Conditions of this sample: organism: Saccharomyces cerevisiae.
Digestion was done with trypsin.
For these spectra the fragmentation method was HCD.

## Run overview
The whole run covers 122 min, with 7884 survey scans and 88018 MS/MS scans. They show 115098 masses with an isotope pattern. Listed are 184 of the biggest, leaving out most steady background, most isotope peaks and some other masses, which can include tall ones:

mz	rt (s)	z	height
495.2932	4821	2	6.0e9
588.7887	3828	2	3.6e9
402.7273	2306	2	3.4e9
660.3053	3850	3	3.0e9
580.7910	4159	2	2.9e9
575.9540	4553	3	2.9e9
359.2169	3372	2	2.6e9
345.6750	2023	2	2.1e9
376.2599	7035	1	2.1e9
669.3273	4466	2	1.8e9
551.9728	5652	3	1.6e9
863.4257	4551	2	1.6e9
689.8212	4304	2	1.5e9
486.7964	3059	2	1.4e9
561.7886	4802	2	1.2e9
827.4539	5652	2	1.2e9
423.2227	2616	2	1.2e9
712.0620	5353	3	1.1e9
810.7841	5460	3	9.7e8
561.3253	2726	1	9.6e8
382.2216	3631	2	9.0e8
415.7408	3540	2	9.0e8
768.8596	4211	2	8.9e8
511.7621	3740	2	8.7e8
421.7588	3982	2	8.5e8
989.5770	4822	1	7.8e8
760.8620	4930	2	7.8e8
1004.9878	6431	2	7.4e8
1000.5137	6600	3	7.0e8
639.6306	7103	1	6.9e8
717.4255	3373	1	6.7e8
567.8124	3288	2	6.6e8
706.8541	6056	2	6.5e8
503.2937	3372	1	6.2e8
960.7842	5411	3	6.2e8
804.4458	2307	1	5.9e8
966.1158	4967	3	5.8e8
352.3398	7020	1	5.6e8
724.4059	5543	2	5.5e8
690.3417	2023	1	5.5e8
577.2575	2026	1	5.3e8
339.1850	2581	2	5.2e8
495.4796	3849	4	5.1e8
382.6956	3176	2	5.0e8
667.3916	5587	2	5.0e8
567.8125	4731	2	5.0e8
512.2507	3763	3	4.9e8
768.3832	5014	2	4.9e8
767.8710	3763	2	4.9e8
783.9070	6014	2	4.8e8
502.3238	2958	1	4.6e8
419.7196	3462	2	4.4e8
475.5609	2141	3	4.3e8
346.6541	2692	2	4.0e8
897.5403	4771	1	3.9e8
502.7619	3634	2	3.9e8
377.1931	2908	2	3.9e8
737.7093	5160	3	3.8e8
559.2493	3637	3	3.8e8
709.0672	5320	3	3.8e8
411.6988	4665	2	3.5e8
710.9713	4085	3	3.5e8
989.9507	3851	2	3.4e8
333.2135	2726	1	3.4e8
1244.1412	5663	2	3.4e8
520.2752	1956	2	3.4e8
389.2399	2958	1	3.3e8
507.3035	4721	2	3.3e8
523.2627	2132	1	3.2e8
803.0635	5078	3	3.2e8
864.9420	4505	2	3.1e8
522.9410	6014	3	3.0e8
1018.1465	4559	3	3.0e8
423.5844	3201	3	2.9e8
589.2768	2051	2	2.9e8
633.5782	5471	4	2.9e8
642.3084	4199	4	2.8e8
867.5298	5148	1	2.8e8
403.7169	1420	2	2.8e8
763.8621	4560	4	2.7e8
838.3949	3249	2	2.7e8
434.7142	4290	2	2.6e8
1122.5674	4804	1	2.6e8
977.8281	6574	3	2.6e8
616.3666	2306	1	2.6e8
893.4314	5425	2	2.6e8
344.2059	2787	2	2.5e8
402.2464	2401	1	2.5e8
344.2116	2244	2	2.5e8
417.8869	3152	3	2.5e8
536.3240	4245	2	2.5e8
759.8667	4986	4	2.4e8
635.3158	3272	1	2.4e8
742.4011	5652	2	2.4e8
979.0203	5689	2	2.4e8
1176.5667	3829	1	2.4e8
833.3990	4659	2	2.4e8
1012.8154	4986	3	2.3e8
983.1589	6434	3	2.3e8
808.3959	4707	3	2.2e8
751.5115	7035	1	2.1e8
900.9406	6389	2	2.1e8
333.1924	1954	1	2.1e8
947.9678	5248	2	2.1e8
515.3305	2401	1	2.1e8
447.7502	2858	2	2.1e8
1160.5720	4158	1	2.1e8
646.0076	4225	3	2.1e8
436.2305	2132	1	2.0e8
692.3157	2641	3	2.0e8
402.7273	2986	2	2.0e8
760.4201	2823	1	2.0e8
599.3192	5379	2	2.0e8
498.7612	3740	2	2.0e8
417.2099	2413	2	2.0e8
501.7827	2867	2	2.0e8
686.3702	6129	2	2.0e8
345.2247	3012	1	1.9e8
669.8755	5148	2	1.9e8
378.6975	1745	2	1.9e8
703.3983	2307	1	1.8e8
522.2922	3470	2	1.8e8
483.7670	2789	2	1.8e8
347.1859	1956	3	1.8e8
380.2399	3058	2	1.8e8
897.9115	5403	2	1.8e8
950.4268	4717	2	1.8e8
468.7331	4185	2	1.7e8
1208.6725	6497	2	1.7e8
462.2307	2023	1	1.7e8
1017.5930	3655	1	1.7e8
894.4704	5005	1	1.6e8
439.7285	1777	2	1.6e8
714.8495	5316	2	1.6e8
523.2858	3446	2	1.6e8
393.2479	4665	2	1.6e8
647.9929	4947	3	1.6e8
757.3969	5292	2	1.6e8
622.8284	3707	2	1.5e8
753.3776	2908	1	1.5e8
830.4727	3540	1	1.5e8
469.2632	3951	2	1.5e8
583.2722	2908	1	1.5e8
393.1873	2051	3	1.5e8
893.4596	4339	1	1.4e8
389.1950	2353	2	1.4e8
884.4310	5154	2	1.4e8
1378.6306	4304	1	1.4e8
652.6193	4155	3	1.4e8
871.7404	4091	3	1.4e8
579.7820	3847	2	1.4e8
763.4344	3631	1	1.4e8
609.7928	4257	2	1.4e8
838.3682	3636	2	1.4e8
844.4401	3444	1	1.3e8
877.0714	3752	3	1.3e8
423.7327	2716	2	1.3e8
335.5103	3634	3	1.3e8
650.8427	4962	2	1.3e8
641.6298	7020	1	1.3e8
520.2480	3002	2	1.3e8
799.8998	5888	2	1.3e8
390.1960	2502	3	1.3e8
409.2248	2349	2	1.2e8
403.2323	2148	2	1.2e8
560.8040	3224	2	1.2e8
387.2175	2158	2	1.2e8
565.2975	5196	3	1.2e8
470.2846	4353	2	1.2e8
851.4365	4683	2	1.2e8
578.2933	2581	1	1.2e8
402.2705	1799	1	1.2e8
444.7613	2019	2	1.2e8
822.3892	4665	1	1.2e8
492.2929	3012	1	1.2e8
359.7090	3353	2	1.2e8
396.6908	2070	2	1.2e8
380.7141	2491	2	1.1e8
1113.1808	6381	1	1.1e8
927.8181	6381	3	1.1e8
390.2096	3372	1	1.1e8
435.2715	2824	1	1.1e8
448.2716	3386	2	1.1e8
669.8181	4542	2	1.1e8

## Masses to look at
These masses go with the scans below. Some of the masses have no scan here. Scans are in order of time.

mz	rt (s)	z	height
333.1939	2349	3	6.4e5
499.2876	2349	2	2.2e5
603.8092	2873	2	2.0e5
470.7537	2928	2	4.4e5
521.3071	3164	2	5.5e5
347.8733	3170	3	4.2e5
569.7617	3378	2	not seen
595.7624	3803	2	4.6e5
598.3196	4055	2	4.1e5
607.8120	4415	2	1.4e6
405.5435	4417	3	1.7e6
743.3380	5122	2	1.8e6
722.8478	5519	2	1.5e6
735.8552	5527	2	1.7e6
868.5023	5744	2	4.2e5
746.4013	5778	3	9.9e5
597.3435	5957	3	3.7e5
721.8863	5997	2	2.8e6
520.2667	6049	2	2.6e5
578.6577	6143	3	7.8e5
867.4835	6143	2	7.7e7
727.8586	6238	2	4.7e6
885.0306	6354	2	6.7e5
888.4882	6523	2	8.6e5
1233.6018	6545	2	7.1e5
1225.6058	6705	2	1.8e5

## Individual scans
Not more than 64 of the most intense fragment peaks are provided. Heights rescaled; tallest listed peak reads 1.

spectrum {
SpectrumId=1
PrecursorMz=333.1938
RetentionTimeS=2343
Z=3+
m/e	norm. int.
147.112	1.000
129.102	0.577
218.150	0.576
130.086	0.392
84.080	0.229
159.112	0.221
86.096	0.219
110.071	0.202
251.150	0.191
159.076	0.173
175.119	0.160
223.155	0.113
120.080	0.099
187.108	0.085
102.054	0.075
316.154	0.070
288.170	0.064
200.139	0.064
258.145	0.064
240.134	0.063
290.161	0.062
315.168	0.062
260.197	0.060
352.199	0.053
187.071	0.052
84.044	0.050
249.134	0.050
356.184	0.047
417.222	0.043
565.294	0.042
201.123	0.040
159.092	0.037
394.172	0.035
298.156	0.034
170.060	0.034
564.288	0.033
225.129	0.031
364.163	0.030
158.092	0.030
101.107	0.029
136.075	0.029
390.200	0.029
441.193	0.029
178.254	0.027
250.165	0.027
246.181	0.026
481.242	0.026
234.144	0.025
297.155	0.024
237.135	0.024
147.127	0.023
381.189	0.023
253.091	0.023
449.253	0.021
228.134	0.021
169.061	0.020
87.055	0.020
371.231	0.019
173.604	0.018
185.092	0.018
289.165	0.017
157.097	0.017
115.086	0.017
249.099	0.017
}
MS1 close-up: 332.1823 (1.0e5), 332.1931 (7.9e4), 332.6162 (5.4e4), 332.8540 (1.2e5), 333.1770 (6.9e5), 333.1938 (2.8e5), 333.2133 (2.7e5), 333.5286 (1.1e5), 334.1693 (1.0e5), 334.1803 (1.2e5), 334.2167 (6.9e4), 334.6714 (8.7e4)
Best candidate: HLTEEKLK
Reliability: 0.90
Matched peaks: {"imm E-H2O": 84.044, "imm K-NH3": 84.080, "imm L/I": 86.096, "imm K": 101.107, "imm E": 102.054, "imm H": 110.071, "y1-H2O": 129.102, "y1-NH3": 130.086, "y1": 147.112, "a2": 223.155, "y4-H2O^2": 250.165, "b2": 251.150, "y2": 260.197, "b3": 352.199, "internal EKL": 371.231, "b4": 481.242}

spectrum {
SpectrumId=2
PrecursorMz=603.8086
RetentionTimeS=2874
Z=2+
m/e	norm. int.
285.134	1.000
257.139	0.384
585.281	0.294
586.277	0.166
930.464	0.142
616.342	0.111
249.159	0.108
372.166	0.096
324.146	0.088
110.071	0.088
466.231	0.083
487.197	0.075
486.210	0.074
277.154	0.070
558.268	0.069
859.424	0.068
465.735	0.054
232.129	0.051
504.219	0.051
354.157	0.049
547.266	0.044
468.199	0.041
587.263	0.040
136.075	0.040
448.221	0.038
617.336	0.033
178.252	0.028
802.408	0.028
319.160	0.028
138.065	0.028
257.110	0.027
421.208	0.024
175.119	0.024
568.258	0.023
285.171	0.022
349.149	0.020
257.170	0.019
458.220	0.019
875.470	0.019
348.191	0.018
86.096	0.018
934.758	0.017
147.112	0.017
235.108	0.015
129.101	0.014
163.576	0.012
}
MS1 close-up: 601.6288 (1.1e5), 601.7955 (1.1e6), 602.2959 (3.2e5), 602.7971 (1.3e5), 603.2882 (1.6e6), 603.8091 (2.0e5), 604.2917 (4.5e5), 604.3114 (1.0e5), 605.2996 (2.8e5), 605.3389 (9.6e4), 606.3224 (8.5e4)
Best candidate: LYAGADPDTKR
Reliability: 0.99
Matched peaks: {"imm L/I": 86.096, "imm Y": 136.075, "y1": 175.119, "a2": 249.159, "b2": 277.154, "b3": 348.191, "y8-H2O^2": 421.208, "y9^2": 465.735, "y10^2": 547.266, "y5": 616.342, "y7": 802.408, "y8": 859.424, "y9": 930.464}

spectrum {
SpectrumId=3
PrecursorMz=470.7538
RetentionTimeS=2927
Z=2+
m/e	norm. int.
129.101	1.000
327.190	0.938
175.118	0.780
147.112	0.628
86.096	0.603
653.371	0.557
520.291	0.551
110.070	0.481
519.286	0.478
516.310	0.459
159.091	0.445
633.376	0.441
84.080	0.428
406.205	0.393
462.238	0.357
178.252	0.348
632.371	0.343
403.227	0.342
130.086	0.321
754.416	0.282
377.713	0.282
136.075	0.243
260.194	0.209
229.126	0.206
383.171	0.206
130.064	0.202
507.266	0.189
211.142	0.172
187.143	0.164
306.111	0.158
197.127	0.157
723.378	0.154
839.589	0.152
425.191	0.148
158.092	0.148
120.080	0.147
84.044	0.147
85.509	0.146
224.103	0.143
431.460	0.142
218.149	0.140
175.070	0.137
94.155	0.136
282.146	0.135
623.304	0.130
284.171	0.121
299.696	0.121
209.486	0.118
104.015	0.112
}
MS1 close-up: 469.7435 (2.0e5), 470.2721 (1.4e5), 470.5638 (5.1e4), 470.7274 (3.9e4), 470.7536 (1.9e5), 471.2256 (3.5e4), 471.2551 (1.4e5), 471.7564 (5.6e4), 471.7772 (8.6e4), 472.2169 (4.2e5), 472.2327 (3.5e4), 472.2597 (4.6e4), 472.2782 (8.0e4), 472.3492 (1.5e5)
Best candidate: WTHLANAK
Reliability: 0.99
Matched peaks: {"imm K-NH3": 84.080, "imm L/I": 86.096, "imm H": 110.070, "y1-H2O": 129.101, "y1-NH3": 130.086, "y1": 147.112, "imm W": 159.091, "y2": 218.149, "y6^2": 327.190, "y7^2": 377.713, "y4": 403.227, "b3": 425.191, "prec-NH3^2": 462.238, "y5": 516.310, "y6": 653.371, "y7": 754.416}

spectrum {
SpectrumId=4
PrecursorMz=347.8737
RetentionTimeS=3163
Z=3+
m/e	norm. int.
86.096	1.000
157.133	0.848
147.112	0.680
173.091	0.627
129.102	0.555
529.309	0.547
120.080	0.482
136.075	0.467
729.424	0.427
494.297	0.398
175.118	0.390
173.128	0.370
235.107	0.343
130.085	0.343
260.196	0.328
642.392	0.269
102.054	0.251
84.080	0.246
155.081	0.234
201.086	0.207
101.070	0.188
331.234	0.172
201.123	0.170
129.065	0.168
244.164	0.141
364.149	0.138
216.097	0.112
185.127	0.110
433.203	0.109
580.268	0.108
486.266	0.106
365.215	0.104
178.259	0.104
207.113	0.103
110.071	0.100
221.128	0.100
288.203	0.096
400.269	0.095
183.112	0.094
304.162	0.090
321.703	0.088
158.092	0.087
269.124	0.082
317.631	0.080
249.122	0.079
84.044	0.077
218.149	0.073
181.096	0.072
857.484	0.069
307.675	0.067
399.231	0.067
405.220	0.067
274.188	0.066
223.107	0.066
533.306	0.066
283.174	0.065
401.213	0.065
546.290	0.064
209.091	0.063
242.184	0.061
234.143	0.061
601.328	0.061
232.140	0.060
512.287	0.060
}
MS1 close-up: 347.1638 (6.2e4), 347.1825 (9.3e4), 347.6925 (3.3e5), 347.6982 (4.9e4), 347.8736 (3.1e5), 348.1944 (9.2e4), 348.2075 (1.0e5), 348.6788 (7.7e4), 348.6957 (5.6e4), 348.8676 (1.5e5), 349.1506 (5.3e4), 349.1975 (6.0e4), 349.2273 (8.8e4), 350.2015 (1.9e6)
Best candidate: AIGASIERPK
Reliability: 0.99
Matched peaks: {"imm E-H2O": 84.044, "imm K-NH3": 84.080, "imm L/I": 86.096, "imm E": 102.054, "y1-H2O": 129.102, "y1-NH3": 130.085, "y1": 147.112, "a2": 157.133, "b2": 185.127, "internal GAS": 216.097, "y2": 244.164, "y5^2": 321.703, "y6^2": 365.215, "internal IER": 399.231, "y3": 400.269, "internal SIER": 486.266, "y4-NH3": 512.287, "y4": 529.309, "y5": 642.392, "y6": 729.424, "y8": 857.484}

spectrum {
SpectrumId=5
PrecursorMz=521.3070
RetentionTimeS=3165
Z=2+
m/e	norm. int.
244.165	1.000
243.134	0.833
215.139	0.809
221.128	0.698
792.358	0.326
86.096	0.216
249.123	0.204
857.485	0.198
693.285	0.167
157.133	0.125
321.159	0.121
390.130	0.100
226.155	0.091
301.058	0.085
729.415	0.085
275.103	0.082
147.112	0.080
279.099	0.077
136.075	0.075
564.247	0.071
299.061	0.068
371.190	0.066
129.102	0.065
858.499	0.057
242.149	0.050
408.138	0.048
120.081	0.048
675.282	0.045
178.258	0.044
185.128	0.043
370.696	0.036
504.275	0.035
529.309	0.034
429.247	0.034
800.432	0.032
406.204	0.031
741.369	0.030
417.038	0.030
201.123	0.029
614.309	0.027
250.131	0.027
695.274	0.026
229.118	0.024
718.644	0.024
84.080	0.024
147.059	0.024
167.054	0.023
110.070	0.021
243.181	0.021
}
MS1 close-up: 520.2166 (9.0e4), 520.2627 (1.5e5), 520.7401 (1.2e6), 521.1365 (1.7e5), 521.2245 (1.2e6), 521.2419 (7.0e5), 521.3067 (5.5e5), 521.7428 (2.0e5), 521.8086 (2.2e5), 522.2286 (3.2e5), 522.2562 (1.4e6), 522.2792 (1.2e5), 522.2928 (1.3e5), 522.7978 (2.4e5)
The same neutral mass as scan 4, in a different charge state and at about the same time. Shared peaks include scan 4's b2, y1, y2, y4, y6 and y8.
Best candidate: AIGASIERPK
Reliability: 0.99
Matched peaks: {"imm K-NH3": 84.080, "imm L/I": 86.096, "y1-H2O": 129.102, "y1": 147.112, "a2": 157.133, "b2": 185.128, "y2-H2O": 226.155, "b3": 242.149, "y2": 244.165, "y8^2": 429.247, "y4": 529.309, "y6": 729.415, "y8": 857.485}

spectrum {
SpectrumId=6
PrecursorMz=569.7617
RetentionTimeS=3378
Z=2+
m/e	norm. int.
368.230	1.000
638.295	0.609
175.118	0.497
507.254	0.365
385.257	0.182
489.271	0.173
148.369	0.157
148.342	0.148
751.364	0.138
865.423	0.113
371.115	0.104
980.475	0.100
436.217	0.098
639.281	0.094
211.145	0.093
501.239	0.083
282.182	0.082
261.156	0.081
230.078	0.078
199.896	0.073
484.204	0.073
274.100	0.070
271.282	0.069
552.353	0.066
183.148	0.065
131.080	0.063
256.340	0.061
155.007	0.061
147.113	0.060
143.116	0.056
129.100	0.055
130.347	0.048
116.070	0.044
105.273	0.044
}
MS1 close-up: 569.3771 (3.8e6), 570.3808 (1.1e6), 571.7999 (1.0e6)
Best candidate: SADNLMASSSR
Reliability: 0.99
Matched peaks: {"a2": 131.080, "y1": 175.118, "internal DN": 230.078, "b3": 274.100, "b4-NH3": 371.115, "y4": 436.217, "b5-NH3": 484.204, "b5": 501.239, "y5": 507.254, "y6": 638.295, "y7": 751.364, "y8": 865.423}

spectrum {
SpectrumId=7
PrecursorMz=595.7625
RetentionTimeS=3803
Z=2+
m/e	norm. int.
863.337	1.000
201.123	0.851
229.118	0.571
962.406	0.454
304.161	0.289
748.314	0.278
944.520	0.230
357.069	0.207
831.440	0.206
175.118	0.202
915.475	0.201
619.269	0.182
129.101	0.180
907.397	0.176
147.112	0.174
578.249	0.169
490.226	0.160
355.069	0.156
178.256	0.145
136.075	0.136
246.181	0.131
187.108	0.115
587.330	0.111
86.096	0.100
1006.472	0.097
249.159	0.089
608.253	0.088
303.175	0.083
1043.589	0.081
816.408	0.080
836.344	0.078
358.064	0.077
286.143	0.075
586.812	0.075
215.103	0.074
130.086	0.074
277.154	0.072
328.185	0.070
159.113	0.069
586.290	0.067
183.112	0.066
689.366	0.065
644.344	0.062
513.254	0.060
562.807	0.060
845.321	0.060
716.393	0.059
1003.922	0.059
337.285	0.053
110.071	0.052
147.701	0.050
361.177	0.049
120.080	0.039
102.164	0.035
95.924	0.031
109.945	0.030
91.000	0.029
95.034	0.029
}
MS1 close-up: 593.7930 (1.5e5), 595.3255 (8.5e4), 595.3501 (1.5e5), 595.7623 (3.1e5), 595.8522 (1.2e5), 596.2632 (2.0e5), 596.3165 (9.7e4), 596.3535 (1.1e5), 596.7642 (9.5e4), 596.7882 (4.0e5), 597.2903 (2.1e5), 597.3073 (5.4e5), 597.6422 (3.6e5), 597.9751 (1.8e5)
Best candidate: DLVDEEADER
Reliability: 0.99
Matched peaks: {"imm L/I": 86.096, "y1": 175.118, "internal VD-CO": 187.108, "a2": 201.123, "internal VD": 215.103, "b2": 229.118, "y2": 304.161, "b3": 328.185, "y4": 490.226, "y5": 619.269, "y6": 748.314, "y7-H2O": 845.321, "y7": 863.337, "y8": 962.406}

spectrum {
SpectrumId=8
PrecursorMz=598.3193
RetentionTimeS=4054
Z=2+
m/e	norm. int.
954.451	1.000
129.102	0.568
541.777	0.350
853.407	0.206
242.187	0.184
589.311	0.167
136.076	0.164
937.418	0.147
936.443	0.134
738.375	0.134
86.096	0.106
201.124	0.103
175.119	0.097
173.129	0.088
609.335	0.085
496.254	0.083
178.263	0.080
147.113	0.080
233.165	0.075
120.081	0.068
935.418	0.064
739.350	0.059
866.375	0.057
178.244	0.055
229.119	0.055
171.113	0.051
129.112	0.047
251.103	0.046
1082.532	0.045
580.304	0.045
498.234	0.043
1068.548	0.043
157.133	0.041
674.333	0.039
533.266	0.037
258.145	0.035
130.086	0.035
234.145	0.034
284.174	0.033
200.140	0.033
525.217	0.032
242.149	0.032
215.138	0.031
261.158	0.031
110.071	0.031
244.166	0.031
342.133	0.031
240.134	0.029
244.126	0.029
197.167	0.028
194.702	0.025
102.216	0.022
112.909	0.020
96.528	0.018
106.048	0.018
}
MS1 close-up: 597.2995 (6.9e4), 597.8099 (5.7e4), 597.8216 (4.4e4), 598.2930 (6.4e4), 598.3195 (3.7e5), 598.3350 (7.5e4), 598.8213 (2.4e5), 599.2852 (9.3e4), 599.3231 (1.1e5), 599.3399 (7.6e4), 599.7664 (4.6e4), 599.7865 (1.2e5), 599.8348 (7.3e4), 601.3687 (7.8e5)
Best candidate: IKTDELSFSR
Reliability: 0.99
Matched peaks: {"imm L/I": 86.096, "imm F": 120.081, "imm R": 129.112, "internal LS-CO": 173.129, "y1": 175.119, "internal LS": 201.124, "b2": 242.187, "y4": 496.254, "y9-NH3^2": 533.266, "y9^2": 541.777, "prec-H2O^2": 589.311, "y5": 609.335, "y6": 738.375, "y7": 853.407, "y8-H2O": 936.443, "y8-NH3": 937.418, "y8": 954.451, "y9": 1082.532}

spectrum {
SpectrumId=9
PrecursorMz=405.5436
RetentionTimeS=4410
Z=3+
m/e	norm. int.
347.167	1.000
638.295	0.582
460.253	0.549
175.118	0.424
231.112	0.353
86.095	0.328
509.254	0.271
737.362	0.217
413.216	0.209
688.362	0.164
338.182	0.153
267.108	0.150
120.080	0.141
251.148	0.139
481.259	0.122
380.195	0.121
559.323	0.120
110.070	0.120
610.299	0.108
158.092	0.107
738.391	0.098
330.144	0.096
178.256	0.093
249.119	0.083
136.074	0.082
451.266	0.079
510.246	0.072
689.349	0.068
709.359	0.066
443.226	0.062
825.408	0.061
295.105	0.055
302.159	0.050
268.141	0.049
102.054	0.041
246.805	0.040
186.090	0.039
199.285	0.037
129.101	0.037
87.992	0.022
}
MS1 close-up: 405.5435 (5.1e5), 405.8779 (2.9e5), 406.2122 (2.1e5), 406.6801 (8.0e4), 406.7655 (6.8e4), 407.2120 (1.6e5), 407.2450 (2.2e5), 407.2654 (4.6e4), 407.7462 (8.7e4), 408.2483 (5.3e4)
Best candidate: EFIHEVIGDR
Reliability: 0.99
Matched peaks: {"imm L/I": 86.095, "a1": 102.054, "imm H": 110.070, "imm F": 120.080, "y1-NH3": 158.092, "y1": 175.118, "a2": 249.119, "internal IH": 251.148, "internal HE": 267.108, "y3-NH3": 330.144, "y3": 347.167, "internal IHE": 380.195, "y7^2": 413.216, "y4-NH3": 443.226, "y4": 460.253, "b4-H2O": 509.254, "y5": 559.323, "b5-H2O": 638.295, "y6": 688.362, "b6-H2O": 737.362, "y7": 825.408}

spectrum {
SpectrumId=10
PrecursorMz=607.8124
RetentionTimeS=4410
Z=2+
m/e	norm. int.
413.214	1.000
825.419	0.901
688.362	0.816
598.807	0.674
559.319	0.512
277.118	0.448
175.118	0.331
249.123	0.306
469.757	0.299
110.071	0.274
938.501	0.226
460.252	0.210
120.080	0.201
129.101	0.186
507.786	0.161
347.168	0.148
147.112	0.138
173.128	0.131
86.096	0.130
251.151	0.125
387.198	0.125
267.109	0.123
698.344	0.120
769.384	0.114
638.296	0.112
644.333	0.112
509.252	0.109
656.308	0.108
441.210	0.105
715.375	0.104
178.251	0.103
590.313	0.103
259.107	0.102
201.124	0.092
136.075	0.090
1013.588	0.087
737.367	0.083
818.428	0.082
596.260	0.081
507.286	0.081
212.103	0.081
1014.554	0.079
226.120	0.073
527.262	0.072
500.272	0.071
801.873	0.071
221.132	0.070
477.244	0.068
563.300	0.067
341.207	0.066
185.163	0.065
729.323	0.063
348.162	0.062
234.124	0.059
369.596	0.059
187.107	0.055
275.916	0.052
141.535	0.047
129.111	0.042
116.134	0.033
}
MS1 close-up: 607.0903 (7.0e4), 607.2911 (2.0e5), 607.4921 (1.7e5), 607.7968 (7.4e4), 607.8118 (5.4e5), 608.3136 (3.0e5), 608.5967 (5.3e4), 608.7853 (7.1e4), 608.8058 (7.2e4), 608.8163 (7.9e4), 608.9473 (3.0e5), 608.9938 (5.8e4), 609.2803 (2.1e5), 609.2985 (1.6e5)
Same neutral mass as scan 9, at another charge and at about the same time. Recurring here: scan 9's y1, y3, y4, y5, y6, y7 and y7^2.
Best candidate: EFIHEVIGDR
Reliability: 0.99
Matched peaks: {"imm L/I": 86.096, "imm H": 110.071, "imm F": 120.080, "y1": 175.118, "a2": 249.123, "internal IH": 251.151, "b2-H2O": 259.107, "internal HE": 267.109, "b2": 277.118, "y3": 347.168, "y7^2": 413.214, "y4": 460.252, "y8^2": 469.757, "b4-H2O": 509.252, "b4": 527.262, "y5": 559.319, "prec-H2O^2": 598.807, "b5-H2O": 638.296, "b5": 656.308, "y6": 688.362, "b6-H2O": 737.367, "y7": 825.419, "y8": 938.501}

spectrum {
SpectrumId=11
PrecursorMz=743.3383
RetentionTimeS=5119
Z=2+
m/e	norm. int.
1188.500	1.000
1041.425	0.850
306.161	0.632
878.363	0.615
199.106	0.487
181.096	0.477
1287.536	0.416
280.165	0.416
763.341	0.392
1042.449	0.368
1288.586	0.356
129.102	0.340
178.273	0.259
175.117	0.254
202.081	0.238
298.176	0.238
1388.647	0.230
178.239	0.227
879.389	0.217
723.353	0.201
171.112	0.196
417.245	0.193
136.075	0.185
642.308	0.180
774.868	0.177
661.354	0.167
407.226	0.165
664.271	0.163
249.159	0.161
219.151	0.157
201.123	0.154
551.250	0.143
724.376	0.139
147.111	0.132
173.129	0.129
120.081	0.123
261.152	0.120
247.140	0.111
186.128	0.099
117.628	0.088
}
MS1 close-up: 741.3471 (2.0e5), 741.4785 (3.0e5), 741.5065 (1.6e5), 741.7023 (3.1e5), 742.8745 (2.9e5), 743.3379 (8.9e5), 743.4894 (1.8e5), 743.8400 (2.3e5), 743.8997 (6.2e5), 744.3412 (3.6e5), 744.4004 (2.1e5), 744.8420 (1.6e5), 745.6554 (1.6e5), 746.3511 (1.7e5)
Best candidate: PTVFYDVNEDMR
Reliability: 0.99
Matched peaks: {"imm F": 120.081, "imm Y": 136.075, "a2": 171.112, "internal TV-CO": 173.129, "y1": 175.117, "b2-H2O": 181.096, "b2": 199.106, "internal TV": 201.123, "b3-H2O": 280.165, "b3": 298.176, "y2": 306.161, "y5": 664.271, "y6": 763.341, "y7": 878.363, "y8": 1041.425, "y9": 1188.500}

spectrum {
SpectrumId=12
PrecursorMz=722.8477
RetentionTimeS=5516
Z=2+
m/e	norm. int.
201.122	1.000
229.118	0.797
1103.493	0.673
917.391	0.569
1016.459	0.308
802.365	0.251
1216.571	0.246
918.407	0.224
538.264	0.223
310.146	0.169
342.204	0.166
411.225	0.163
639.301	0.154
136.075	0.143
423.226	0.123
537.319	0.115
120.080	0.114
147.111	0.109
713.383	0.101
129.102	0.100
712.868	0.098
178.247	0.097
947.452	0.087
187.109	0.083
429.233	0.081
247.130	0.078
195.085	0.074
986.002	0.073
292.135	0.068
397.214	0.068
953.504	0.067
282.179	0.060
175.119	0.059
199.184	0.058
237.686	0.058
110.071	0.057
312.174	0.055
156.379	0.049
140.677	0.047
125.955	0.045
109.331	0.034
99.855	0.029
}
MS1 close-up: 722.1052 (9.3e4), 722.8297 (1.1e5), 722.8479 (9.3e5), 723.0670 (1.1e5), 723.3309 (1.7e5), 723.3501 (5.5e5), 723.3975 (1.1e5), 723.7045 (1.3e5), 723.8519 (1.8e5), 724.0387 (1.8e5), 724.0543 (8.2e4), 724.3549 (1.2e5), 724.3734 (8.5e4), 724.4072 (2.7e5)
Best candidate: DILSVDYTDIM[Dioxidation]K
Reliability: 0.90
Matched peaks: {"y1-H2O": 129.102, "imm Y": 136.075, "y1": 147.111, "internal SV": 187.109, "a2": 201.122, "b2": 229.118, "y2": 310.146, "b3": 342.204, "b4-H2O": 411.225, "y3": 423.226, "b4": 429.233, "y5": 639.301, "y6": 802.365, "y7": 917.391, "y8": 1016.459, "y9": 1103.493, "y10": 1216.571}

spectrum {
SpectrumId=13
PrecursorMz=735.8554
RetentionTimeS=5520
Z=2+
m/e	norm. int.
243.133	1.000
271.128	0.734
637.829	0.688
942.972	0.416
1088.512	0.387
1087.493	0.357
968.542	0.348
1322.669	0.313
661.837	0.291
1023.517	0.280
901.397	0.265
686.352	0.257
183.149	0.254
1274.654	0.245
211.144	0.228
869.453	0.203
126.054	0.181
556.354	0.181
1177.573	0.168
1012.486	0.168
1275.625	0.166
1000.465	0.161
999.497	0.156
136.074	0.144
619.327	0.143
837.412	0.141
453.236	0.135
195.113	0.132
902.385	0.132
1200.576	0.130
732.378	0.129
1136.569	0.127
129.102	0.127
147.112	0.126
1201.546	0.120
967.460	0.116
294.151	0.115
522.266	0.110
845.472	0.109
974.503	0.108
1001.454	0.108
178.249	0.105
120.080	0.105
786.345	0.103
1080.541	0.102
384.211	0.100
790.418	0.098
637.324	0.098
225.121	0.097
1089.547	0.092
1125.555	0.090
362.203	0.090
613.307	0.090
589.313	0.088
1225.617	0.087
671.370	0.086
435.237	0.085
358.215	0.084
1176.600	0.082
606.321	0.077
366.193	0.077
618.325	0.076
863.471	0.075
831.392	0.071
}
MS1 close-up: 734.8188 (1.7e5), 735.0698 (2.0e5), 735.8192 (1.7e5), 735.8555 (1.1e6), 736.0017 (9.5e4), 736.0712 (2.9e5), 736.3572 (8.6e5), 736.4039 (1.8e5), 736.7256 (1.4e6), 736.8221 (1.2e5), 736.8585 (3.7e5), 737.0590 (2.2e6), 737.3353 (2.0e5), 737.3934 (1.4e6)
Best candidate: [Acetyl]-DILSVDYTDIM[Oxidation]K
Reliability: 0.75
Other candidates: something else, probability 0.25
Matched peaks: {"y1-H2O": 129.102, "imm Y": 136.074, "y1": 147.112, "a2": 243.133, "b2": 271.128, "y2": 294.151, "b3": 384.211, "b4-H2O": 453.236, "y4": 522.266, "y7": 901.397, "y8": 1000.465, "y9": 1087.493, "b10": 1177.573, "y10": 1200.576}

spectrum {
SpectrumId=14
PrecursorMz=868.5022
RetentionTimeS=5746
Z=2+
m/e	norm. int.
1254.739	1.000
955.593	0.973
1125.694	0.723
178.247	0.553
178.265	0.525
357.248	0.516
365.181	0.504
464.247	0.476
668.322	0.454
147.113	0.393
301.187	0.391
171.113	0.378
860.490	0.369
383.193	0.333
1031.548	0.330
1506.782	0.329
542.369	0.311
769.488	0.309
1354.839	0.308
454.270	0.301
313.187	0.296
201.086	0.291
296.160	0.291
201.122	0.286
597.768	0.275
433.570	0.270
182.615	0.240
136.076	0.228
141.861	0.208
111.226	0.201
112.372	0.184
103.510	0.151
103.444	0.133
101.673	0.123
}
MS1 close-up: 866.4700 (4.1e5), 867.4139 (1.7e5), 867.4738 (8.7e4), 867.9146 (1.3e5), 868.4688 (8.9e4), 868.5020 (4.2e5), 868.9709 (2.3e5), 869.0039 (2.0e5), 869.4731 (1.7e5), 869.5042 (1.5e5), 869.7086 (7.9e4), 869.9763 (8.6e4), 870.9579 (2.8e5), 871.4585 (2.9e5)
Best candidate: [Gln->pyro-Glu]-QIASVEGISVNLGKPIK
Reliability: 0.99
Matched peaks: {"y1": 147.113, "internal GI": 171.113, "internal IS": 201.122, "b3": 296.160, "y3": 357.248, "b4-H2O": 365.181, "b4": 383.193, "b5-H2O": 464.247, "y5": 542.369, "b7": 668.322, "y7": 769.488, "y9": 955.593, "y11": 1125.694, "y12": 1254.739}

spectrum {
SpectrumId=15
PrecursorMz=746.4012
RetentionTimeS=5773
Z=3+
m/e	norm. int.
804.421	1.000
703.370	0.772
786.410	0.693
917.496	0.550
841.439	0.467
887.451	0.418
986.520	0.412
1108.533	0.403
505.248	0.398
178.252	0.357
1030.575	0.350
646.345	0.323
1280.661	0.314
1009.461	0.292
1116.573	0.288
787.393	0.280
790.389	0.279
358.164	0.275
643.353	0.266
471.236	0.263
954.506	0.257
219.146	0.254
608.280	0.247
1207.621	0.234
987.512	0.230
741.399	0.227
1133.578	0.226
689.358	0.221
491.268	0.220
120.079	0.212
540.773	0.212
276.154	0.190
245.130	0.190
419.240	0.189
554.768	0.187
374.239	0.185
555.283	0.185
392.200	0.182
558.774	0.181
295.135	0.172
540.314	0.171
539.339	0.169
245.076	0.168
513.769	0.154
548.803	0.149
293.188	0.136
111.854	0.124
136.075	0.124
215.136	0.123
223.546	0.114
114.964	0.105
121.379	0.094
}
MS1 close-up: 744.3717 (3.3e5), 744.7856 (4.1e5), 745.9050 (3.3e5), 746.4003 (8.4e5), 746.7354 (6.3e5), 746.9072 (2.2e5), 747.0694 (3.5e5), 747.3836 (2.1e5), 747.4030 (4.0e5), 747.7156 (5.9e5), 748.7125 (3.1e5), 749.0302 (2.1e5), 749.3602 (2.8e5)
Best candidate: M[Oxidation]KFTLEDQVVLITGGSQGLGK
Reliability: 0.90
Matched peaks: {"imm F": 120.079, "y4": 374.239, "b9^2": 554.768, "y7": 646.345, "y8": 703.370, "y9-H2O": 786.410, "y9-NH3": 787.393, "y9": 804.421, "y10": 917.496, "b8": 1009.461, "y11": 1030.575, "b9": 1108.533, "b10": 1207.621}

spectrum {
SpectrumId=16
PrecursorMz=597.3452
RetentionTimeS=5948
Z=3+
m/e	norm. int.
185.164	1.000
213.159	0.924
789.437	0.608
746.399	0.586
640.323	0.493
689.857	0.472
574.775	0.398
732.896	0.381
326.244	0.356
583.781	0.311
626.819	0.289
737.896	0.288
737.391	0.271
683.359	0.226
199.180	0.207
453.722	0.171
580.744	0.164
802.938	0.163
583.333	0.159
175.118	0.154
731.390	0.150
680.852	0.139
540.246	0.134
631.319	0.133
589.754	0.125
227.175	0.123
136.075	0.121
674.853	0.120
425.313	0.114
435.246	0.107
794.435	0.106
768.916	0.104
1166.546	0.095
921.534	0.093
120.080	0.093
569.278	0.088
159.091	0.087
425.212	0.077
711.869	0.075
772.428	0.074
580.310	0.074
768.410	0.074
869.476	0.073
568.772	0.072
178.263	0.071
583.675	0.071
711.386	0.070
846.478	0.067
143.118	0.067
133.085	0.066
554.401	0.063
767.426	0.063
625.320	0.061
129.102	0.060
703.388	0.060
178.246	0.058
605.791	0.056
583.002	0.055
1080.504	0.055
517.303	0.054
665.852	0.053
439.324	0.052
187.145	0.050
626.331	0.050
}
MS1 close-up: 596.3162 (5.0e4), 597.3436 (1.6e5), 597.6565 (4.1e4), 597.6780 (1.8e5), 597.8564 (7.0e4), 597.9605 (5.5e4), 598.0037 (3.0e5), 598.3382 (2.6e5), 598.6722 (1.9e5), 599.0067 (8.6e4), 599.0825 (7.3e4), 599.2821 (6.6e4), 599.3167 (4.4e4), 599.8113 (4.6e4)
Best candidate: LVLVGDGGTGKTTFVK[Acetyl]R
Reliability: 0.20
Other candidates: LVLVGDGGTGK[Acetyl]TTFVKR, probability 0.10; something else, probability 0.70
Too few site-determining ions to place the modification firmly.
Matched peaks (first sequence): {"imm F": 120.080, "imm K(ac)": 143.118, "y1": 175.118, "a2": 185.164, "b2": 213.159, "b3": 326.244, "b4": 425.313, "y13-NH3^2": 674.853, "y13^2": 683.359, "y14^2": 732.896, "y15^2": 789.437, "b9-H2O": 794.435, "b10": 869.476}

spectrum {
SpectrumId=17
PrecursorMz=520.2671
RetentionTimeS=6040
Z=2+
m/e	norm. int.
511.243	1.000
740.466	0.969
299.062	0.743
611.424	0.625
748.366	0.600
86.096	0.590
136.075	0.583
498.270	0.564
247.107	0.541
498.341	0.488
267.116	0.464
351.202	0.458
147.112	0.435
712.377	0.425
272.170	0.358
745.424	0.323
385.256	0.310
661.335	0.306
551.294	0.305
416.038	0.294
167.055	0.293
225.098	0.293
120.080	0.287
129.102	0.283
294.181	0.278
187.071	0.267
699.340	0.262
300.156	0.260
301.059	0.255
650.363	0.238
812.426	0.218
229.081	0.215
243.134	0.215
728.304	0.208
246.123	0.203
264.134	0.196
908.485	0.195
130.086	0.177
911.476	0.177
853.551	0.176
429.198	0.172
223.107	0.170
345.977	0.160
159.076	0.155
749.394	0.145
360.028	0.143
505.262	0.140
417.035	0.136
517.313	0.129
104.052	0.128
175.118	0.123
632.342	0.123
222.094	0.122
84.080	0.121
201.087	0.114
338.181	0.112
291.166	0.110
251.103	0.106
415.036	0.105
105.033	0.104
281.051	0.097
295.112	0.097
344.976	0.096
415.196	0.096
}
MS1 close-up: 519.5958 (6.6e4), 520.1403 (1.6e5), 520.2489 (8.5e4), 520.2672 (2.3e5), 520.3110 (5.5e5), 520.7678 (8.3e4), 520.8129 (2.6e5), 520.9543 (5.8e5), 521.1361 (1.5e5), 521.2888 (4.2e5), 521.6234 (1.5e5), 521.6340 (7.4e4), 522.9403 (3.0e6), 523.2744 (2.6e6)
Best candidate: MYLDWLAK
Reliability: 0.99
Matched peaks: {"imm K-NH3": 84.080, "imm L/I": 86.096, "imm M": 104.052, "y1-H2O": 129.102, "y1-NH3": 130.086, "imm Y": 136.075, "y1": 147.112, "a2": 267.116, "b2": 295.112, "y4": 517.313, "y5": 632.342, "y6": 745.424, "y7": 908.485}

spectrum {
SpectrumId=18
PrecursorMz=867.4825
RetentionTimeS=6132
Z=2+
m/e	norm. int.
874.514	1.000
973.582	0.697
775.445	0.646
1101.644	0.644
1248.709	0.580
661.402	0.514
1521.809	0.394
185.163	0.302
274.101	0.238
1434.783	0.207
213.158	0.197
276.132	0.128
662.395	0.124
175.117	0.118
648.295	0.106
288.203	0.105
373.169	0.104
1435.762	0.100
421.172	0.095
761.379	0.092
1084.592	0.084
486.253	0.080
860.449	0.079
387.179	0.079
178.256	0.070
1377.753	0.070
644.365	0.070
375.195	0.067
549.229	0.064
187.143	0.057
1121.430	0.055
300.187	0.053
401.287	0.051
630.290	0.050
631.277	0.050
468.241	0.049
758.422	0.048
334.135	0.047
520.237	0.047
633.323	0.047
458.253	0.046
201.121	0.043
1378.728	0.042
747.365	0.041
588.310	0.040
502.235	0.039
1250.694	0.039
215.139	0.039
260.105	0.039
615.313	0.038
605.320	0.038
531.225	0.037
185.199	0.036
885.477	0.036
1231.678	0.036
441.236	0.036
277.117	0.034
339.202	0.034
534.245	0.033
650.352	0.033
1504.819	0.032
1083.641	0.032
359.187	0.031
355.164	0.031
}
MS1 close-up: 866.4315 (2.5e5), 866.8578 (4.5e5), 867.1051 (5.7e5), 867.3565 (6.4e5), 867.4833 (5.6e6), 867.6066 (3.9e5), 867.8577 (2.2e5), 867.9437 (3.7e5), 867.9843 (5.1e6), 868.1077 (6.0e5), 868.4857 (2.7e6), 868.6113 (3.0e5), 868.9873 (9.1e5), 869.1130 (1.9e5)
Best candidate: VLSGEFQVVNPYLLR
Reliability: 0.99
Matched peaks: {"y1": 175.117, "a2": 185.163, "b2": 213.158, "internal SGE": 274.101, "internal FQ": 276.132, "internal EF": 277.117, "y2": 288.203, "b4-H2O": 339.202, "y3": 401.287, "internal SGEF": 421.172, "b5-H2O": 468.241, "b5": 486.253, "b6-H2O": 615.313, "b6": 633.323, "y5": 661.402, "y6-NH3": 758.422, "b7": 761.379, "y6": 775.445, "b8": 860.449, "y7": 874.514, "y8": 973.582, "y9": 1101.644, "y10-NH3": 1231.678, "y10": 1248.709, "y11": 1377.753, "y12": 1434.783, "y13": 1521.809}

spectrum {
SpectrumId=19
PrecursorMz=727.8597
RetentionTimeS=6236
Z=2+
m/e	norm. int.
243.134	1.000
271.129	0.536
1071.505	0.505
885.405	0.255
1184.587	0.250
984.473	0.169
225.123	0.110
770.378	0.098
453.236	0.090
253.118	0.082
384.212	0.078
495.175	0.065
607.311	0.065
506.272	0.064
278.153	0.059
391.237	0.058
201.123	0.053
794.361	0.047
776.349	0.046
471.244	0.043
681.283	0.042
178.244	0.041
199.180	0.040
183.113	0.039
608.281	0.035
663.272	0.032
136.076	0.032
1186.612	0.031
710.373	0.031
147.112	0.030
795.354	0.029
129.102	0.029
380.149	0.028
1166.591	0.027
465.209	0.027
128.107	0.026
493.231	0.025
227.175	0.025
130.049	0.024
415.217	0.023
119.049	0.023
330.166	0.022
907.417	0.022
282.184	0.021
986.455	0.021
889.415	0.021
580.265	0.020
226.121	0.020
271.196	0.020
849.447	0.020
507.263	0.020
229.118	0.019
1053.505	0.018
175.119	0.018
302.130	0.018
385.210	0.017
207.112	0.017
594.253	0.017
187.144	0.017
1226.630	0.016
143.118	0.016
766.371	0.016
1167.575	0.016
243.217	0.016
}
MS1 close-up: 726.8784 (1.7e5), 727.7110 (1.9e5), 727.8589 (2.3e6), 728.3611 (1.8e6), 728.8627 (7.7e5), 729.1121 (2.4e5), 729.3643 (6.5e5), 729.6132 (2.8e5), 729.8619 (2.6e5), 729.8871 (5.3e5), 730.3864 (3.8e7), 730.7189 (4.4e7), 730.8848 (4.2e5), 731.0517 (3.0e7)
Best candidate: [Acetyl]-DILSVDYTDIMK
Reliability: 0.65
Other candidates: something else, probability 0.35
Matched peaks: {"y1-H2O": 129.102, "a1": 130.049, "imm Y": 136.076, "y1": 147.112, "internal LS-H2O": 183.113, "internal IL-CO": 199.180, "internal LS": 201.123, "internal IL": 227.175, "internal DI": 229.118, "a2": 243.134, "b2-H2O": 253.118, "b2": 271.129, "y2": 278.153, "internal TDI": 330.166, "b3": 384.212, "y3": 391.237, "internal LSVD": 415.217, "b4-H2O": 453.236, "b4": 471.244, "internal YTDI": 493.231, "internal DYTD": 495.175, "y4": 506.272, "y5": 607.311, "y6": 770.378, "y7": 885.405, "y8": 984.473, "y9-H2O": 1053.505, "y9": 1071.505, "y10-H2O": 1166.591, "y10-NH3": 1167.575, "y10": 1184.587}

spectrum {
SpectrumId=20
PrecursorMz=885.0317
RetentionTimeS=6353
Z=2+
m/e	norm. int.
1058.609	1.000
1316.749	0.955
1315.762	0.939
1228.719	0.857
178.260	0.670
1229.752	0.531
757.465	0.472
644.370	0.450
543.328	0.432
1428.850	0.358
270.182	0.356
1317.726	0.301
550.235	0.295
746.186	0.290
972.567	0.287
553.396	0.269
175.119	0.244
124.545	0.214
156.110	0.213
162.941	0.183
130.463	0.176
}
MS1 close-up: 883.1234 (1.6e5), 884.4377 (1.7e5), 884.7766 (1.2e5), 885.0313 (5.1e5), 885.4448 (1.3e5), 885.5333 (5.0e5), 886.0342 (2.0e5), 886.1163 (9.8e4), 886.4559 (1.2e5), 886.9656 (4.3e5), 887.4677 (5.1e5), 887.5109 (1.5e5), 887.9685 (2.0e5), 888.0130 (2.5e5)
Best candidate: VGIALSGLSTIITPSLAR
Reliability: 0.99
Matched peaks: {"y1": 175.119, "b3": 270.182, "y5": 543.328, "y6": 644.370, "y7": 757.465, "y10": 1058.609, "y12": 1228.719, "y13": 1315.762, "y14": 1428.850}

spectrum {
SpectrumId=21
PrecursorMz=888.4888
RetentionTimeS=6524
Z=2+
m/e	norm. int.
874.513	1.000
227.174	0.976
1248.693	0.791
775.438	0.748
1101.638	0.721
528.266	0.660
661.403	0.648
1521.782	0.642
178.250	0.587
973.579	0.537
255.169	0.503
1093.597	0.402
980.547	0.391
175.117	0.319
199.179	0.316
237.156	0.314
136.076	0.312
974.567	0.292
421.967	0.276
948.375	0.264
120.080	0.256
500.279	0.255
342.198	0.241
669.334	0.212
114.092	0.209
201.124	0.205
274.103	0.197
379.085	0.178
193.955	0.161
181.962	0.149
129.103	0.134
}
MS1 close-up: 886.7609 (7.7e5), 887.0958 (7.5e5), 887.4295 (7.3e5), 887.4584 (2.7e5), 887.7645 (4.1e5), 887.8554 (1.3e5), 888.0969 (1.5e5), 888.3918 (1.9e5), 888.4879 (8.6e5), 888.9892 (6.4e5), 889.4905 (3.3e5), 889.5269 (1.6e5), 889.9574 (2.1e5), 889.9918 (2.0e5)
Compared with scan 18, this peptide measures about 42.01 Da heavier. The peaks in common include that scan's y1, y5, y6, y7, y8, y9, y10 and y13. Shifted by that mass: scan 18's b2 to 255.169, b5 to 528.266.
Best candidate: [Acetyl]-VLSGEFQVVNPYLLR
Reliability: 0.80
Other candidates: something else, probability 0.20
Matched peaks: {"a1": 114.092, "imm F": 120.080, "imm Y": 136.076, "y1": 175.117, "internal LS": 201.124, "a2": 227.174, "b2-H2O": 237.156, "b2": 255.169, "internal SGE": 274.103, "b3": 342.198, "b5": 528.266, "y5": 661.403, "y6": 775.438, "y7": 874.513, "y8": 973.579, "y9": 1101.638, "y10": 1248.693, "y13": 1521.782}

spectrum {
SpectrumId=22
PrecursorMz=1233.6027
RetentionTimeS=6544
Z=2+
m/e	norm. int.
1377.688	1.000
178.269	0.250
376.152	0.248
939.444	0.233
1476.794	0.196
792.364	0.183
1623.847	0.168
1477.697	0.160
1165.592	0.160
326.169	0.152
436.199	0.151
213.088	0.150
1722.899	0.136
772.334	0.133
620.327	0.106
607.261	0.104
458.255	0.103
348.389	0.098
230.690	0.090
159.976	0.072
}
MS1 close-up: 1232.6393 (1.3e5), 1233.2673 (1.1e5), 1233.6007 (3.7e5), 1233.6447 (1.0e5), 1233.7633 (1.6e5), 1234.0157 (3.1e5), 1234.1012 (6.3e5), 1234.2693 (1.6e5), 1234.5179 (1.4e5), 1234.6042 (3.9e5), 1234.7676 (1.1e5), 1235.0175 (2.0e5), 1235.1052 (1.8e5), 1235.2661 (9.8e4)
Best candidate: FASAGYM[Oxidation]VFVPDILFGDAISSDK
Reliability: 0.90
Matched peaks: {"internal PD": 213.088, "internal PDI": 326.169, "y4": 436.199, "y6": 620.327, "y8": 792.364, "y9": 939.444, "y11": 1165.592, "y13": 1377.688, "y15": 1623.847, "y16": 1722.899}

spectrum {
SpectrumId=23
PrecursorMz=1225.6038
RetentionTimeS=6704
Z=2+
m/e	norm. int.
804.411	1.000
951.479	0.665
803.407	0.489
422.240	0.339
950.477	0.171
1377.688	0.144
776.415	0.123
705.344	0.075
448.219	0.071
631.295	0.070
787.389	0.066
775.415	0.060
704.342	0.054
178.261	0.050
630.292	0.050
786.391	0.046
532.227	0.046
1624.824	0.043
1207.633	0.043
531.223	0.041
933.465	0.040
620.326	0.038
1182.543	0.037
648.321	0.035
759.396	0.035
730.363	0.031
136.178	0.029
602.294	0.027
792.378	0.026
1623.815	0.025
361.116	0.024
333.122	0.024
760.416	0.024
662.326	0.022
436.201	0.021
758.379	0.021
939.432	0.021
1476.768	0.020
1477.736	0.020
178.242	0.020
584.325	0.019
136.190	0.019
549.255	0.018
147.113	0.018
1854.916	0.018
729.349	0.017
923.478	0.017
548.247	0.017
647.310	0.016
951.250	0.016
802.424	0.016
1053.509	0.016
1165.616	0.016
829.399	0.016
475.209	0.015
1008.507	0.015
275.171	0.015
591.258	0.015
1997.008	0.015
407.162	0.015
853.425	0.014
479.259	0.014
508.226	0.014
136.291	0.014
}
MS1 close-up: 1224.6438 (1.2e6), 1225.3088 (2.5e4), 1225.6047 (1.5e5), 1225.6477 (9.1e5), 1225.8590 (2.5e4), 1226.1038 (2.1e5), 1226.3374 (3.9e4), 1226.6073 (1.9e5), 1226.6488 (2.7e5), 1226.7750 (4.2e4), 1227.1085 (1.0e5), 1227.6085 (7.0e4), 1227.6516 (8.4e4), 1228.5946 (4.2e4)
Against scan 22, this peptide measures about 16.00 Da lighter. The peaks in common include that scan's y4, y6, y8, y9, y11, y13 and y15.
Best candidate: FASAGYMVFVPDILFGDAISSDK
Reliability: 0.80
Other candidates: something else, probability 0.20
Matched peaks: {"y1": 147.113, "y4": 436.201, "y6": 620.326, "y14-NH3^2": 730.363, "y8": 792.378, "y15-H2O^2": 803.407, "y16-NH3^2": 853.425, "y9": 939.432, "y11": 1165.616, "y13": 1377.688, "y14": 1476.768, "y15": 1623.815, "y15 13C": 1624.824, "b19-H2O": 1997.008}

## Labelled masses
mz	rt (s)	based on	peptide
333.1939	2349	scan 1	HLTEEKLK
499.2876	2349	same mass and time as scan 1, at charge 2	HLTEEKLK
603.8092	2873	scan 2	LYAGADPDTKR
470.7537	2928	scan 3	WTHLANAK
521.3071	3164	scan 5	AIGASIERPK
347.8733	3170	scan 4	AIGASIERPK
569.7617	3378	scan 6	SADNLMASSSR
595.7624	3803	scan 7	DLVDEEADER
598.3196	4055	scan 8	IKTDELSFSR
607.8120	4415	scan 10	EFIHEVIGDR
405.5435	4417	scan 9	EFIHEVIGDR
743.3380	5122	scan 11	PTVFYDVNEDMR
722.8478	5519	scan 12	DILSVDYTDIM[Dioxidation]K
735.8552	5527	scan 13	[Acetyl]-DILSVDYTDIM[Oxidation]K (uncertain)
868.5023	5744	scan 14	[Gln->pyro-Glu]-QIASVEGISVNLGKPIK
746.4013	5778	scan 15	M[Oxidation]KFTLEDQVVLITGGSQGLGK
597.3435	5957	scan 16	LVLVGDGGTGKTTFVK[Acetyl]R (only a guess)
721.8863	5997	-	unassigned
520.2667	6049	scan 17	MYLDWLAK
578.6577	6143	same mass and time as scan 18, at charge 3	VLSGEFQVVNPYLLR
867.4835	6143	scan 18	VLSGEFQVVNPYLLR
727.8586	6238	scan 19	[Acetyl]-DILSVDYTDIMK (uncertain)
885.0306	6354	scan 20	VGIALSGLSTIITPSLAR
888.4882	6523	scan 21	[Acetyl]-VLSGEFQVVNPYLLR (uncertain)
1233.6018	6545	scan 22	FASAGYM[Oxidation]VFVPDILFGDAISSDK
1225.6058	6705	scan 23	FASAGYMVFVPDILFGDAISSDK (uncertain)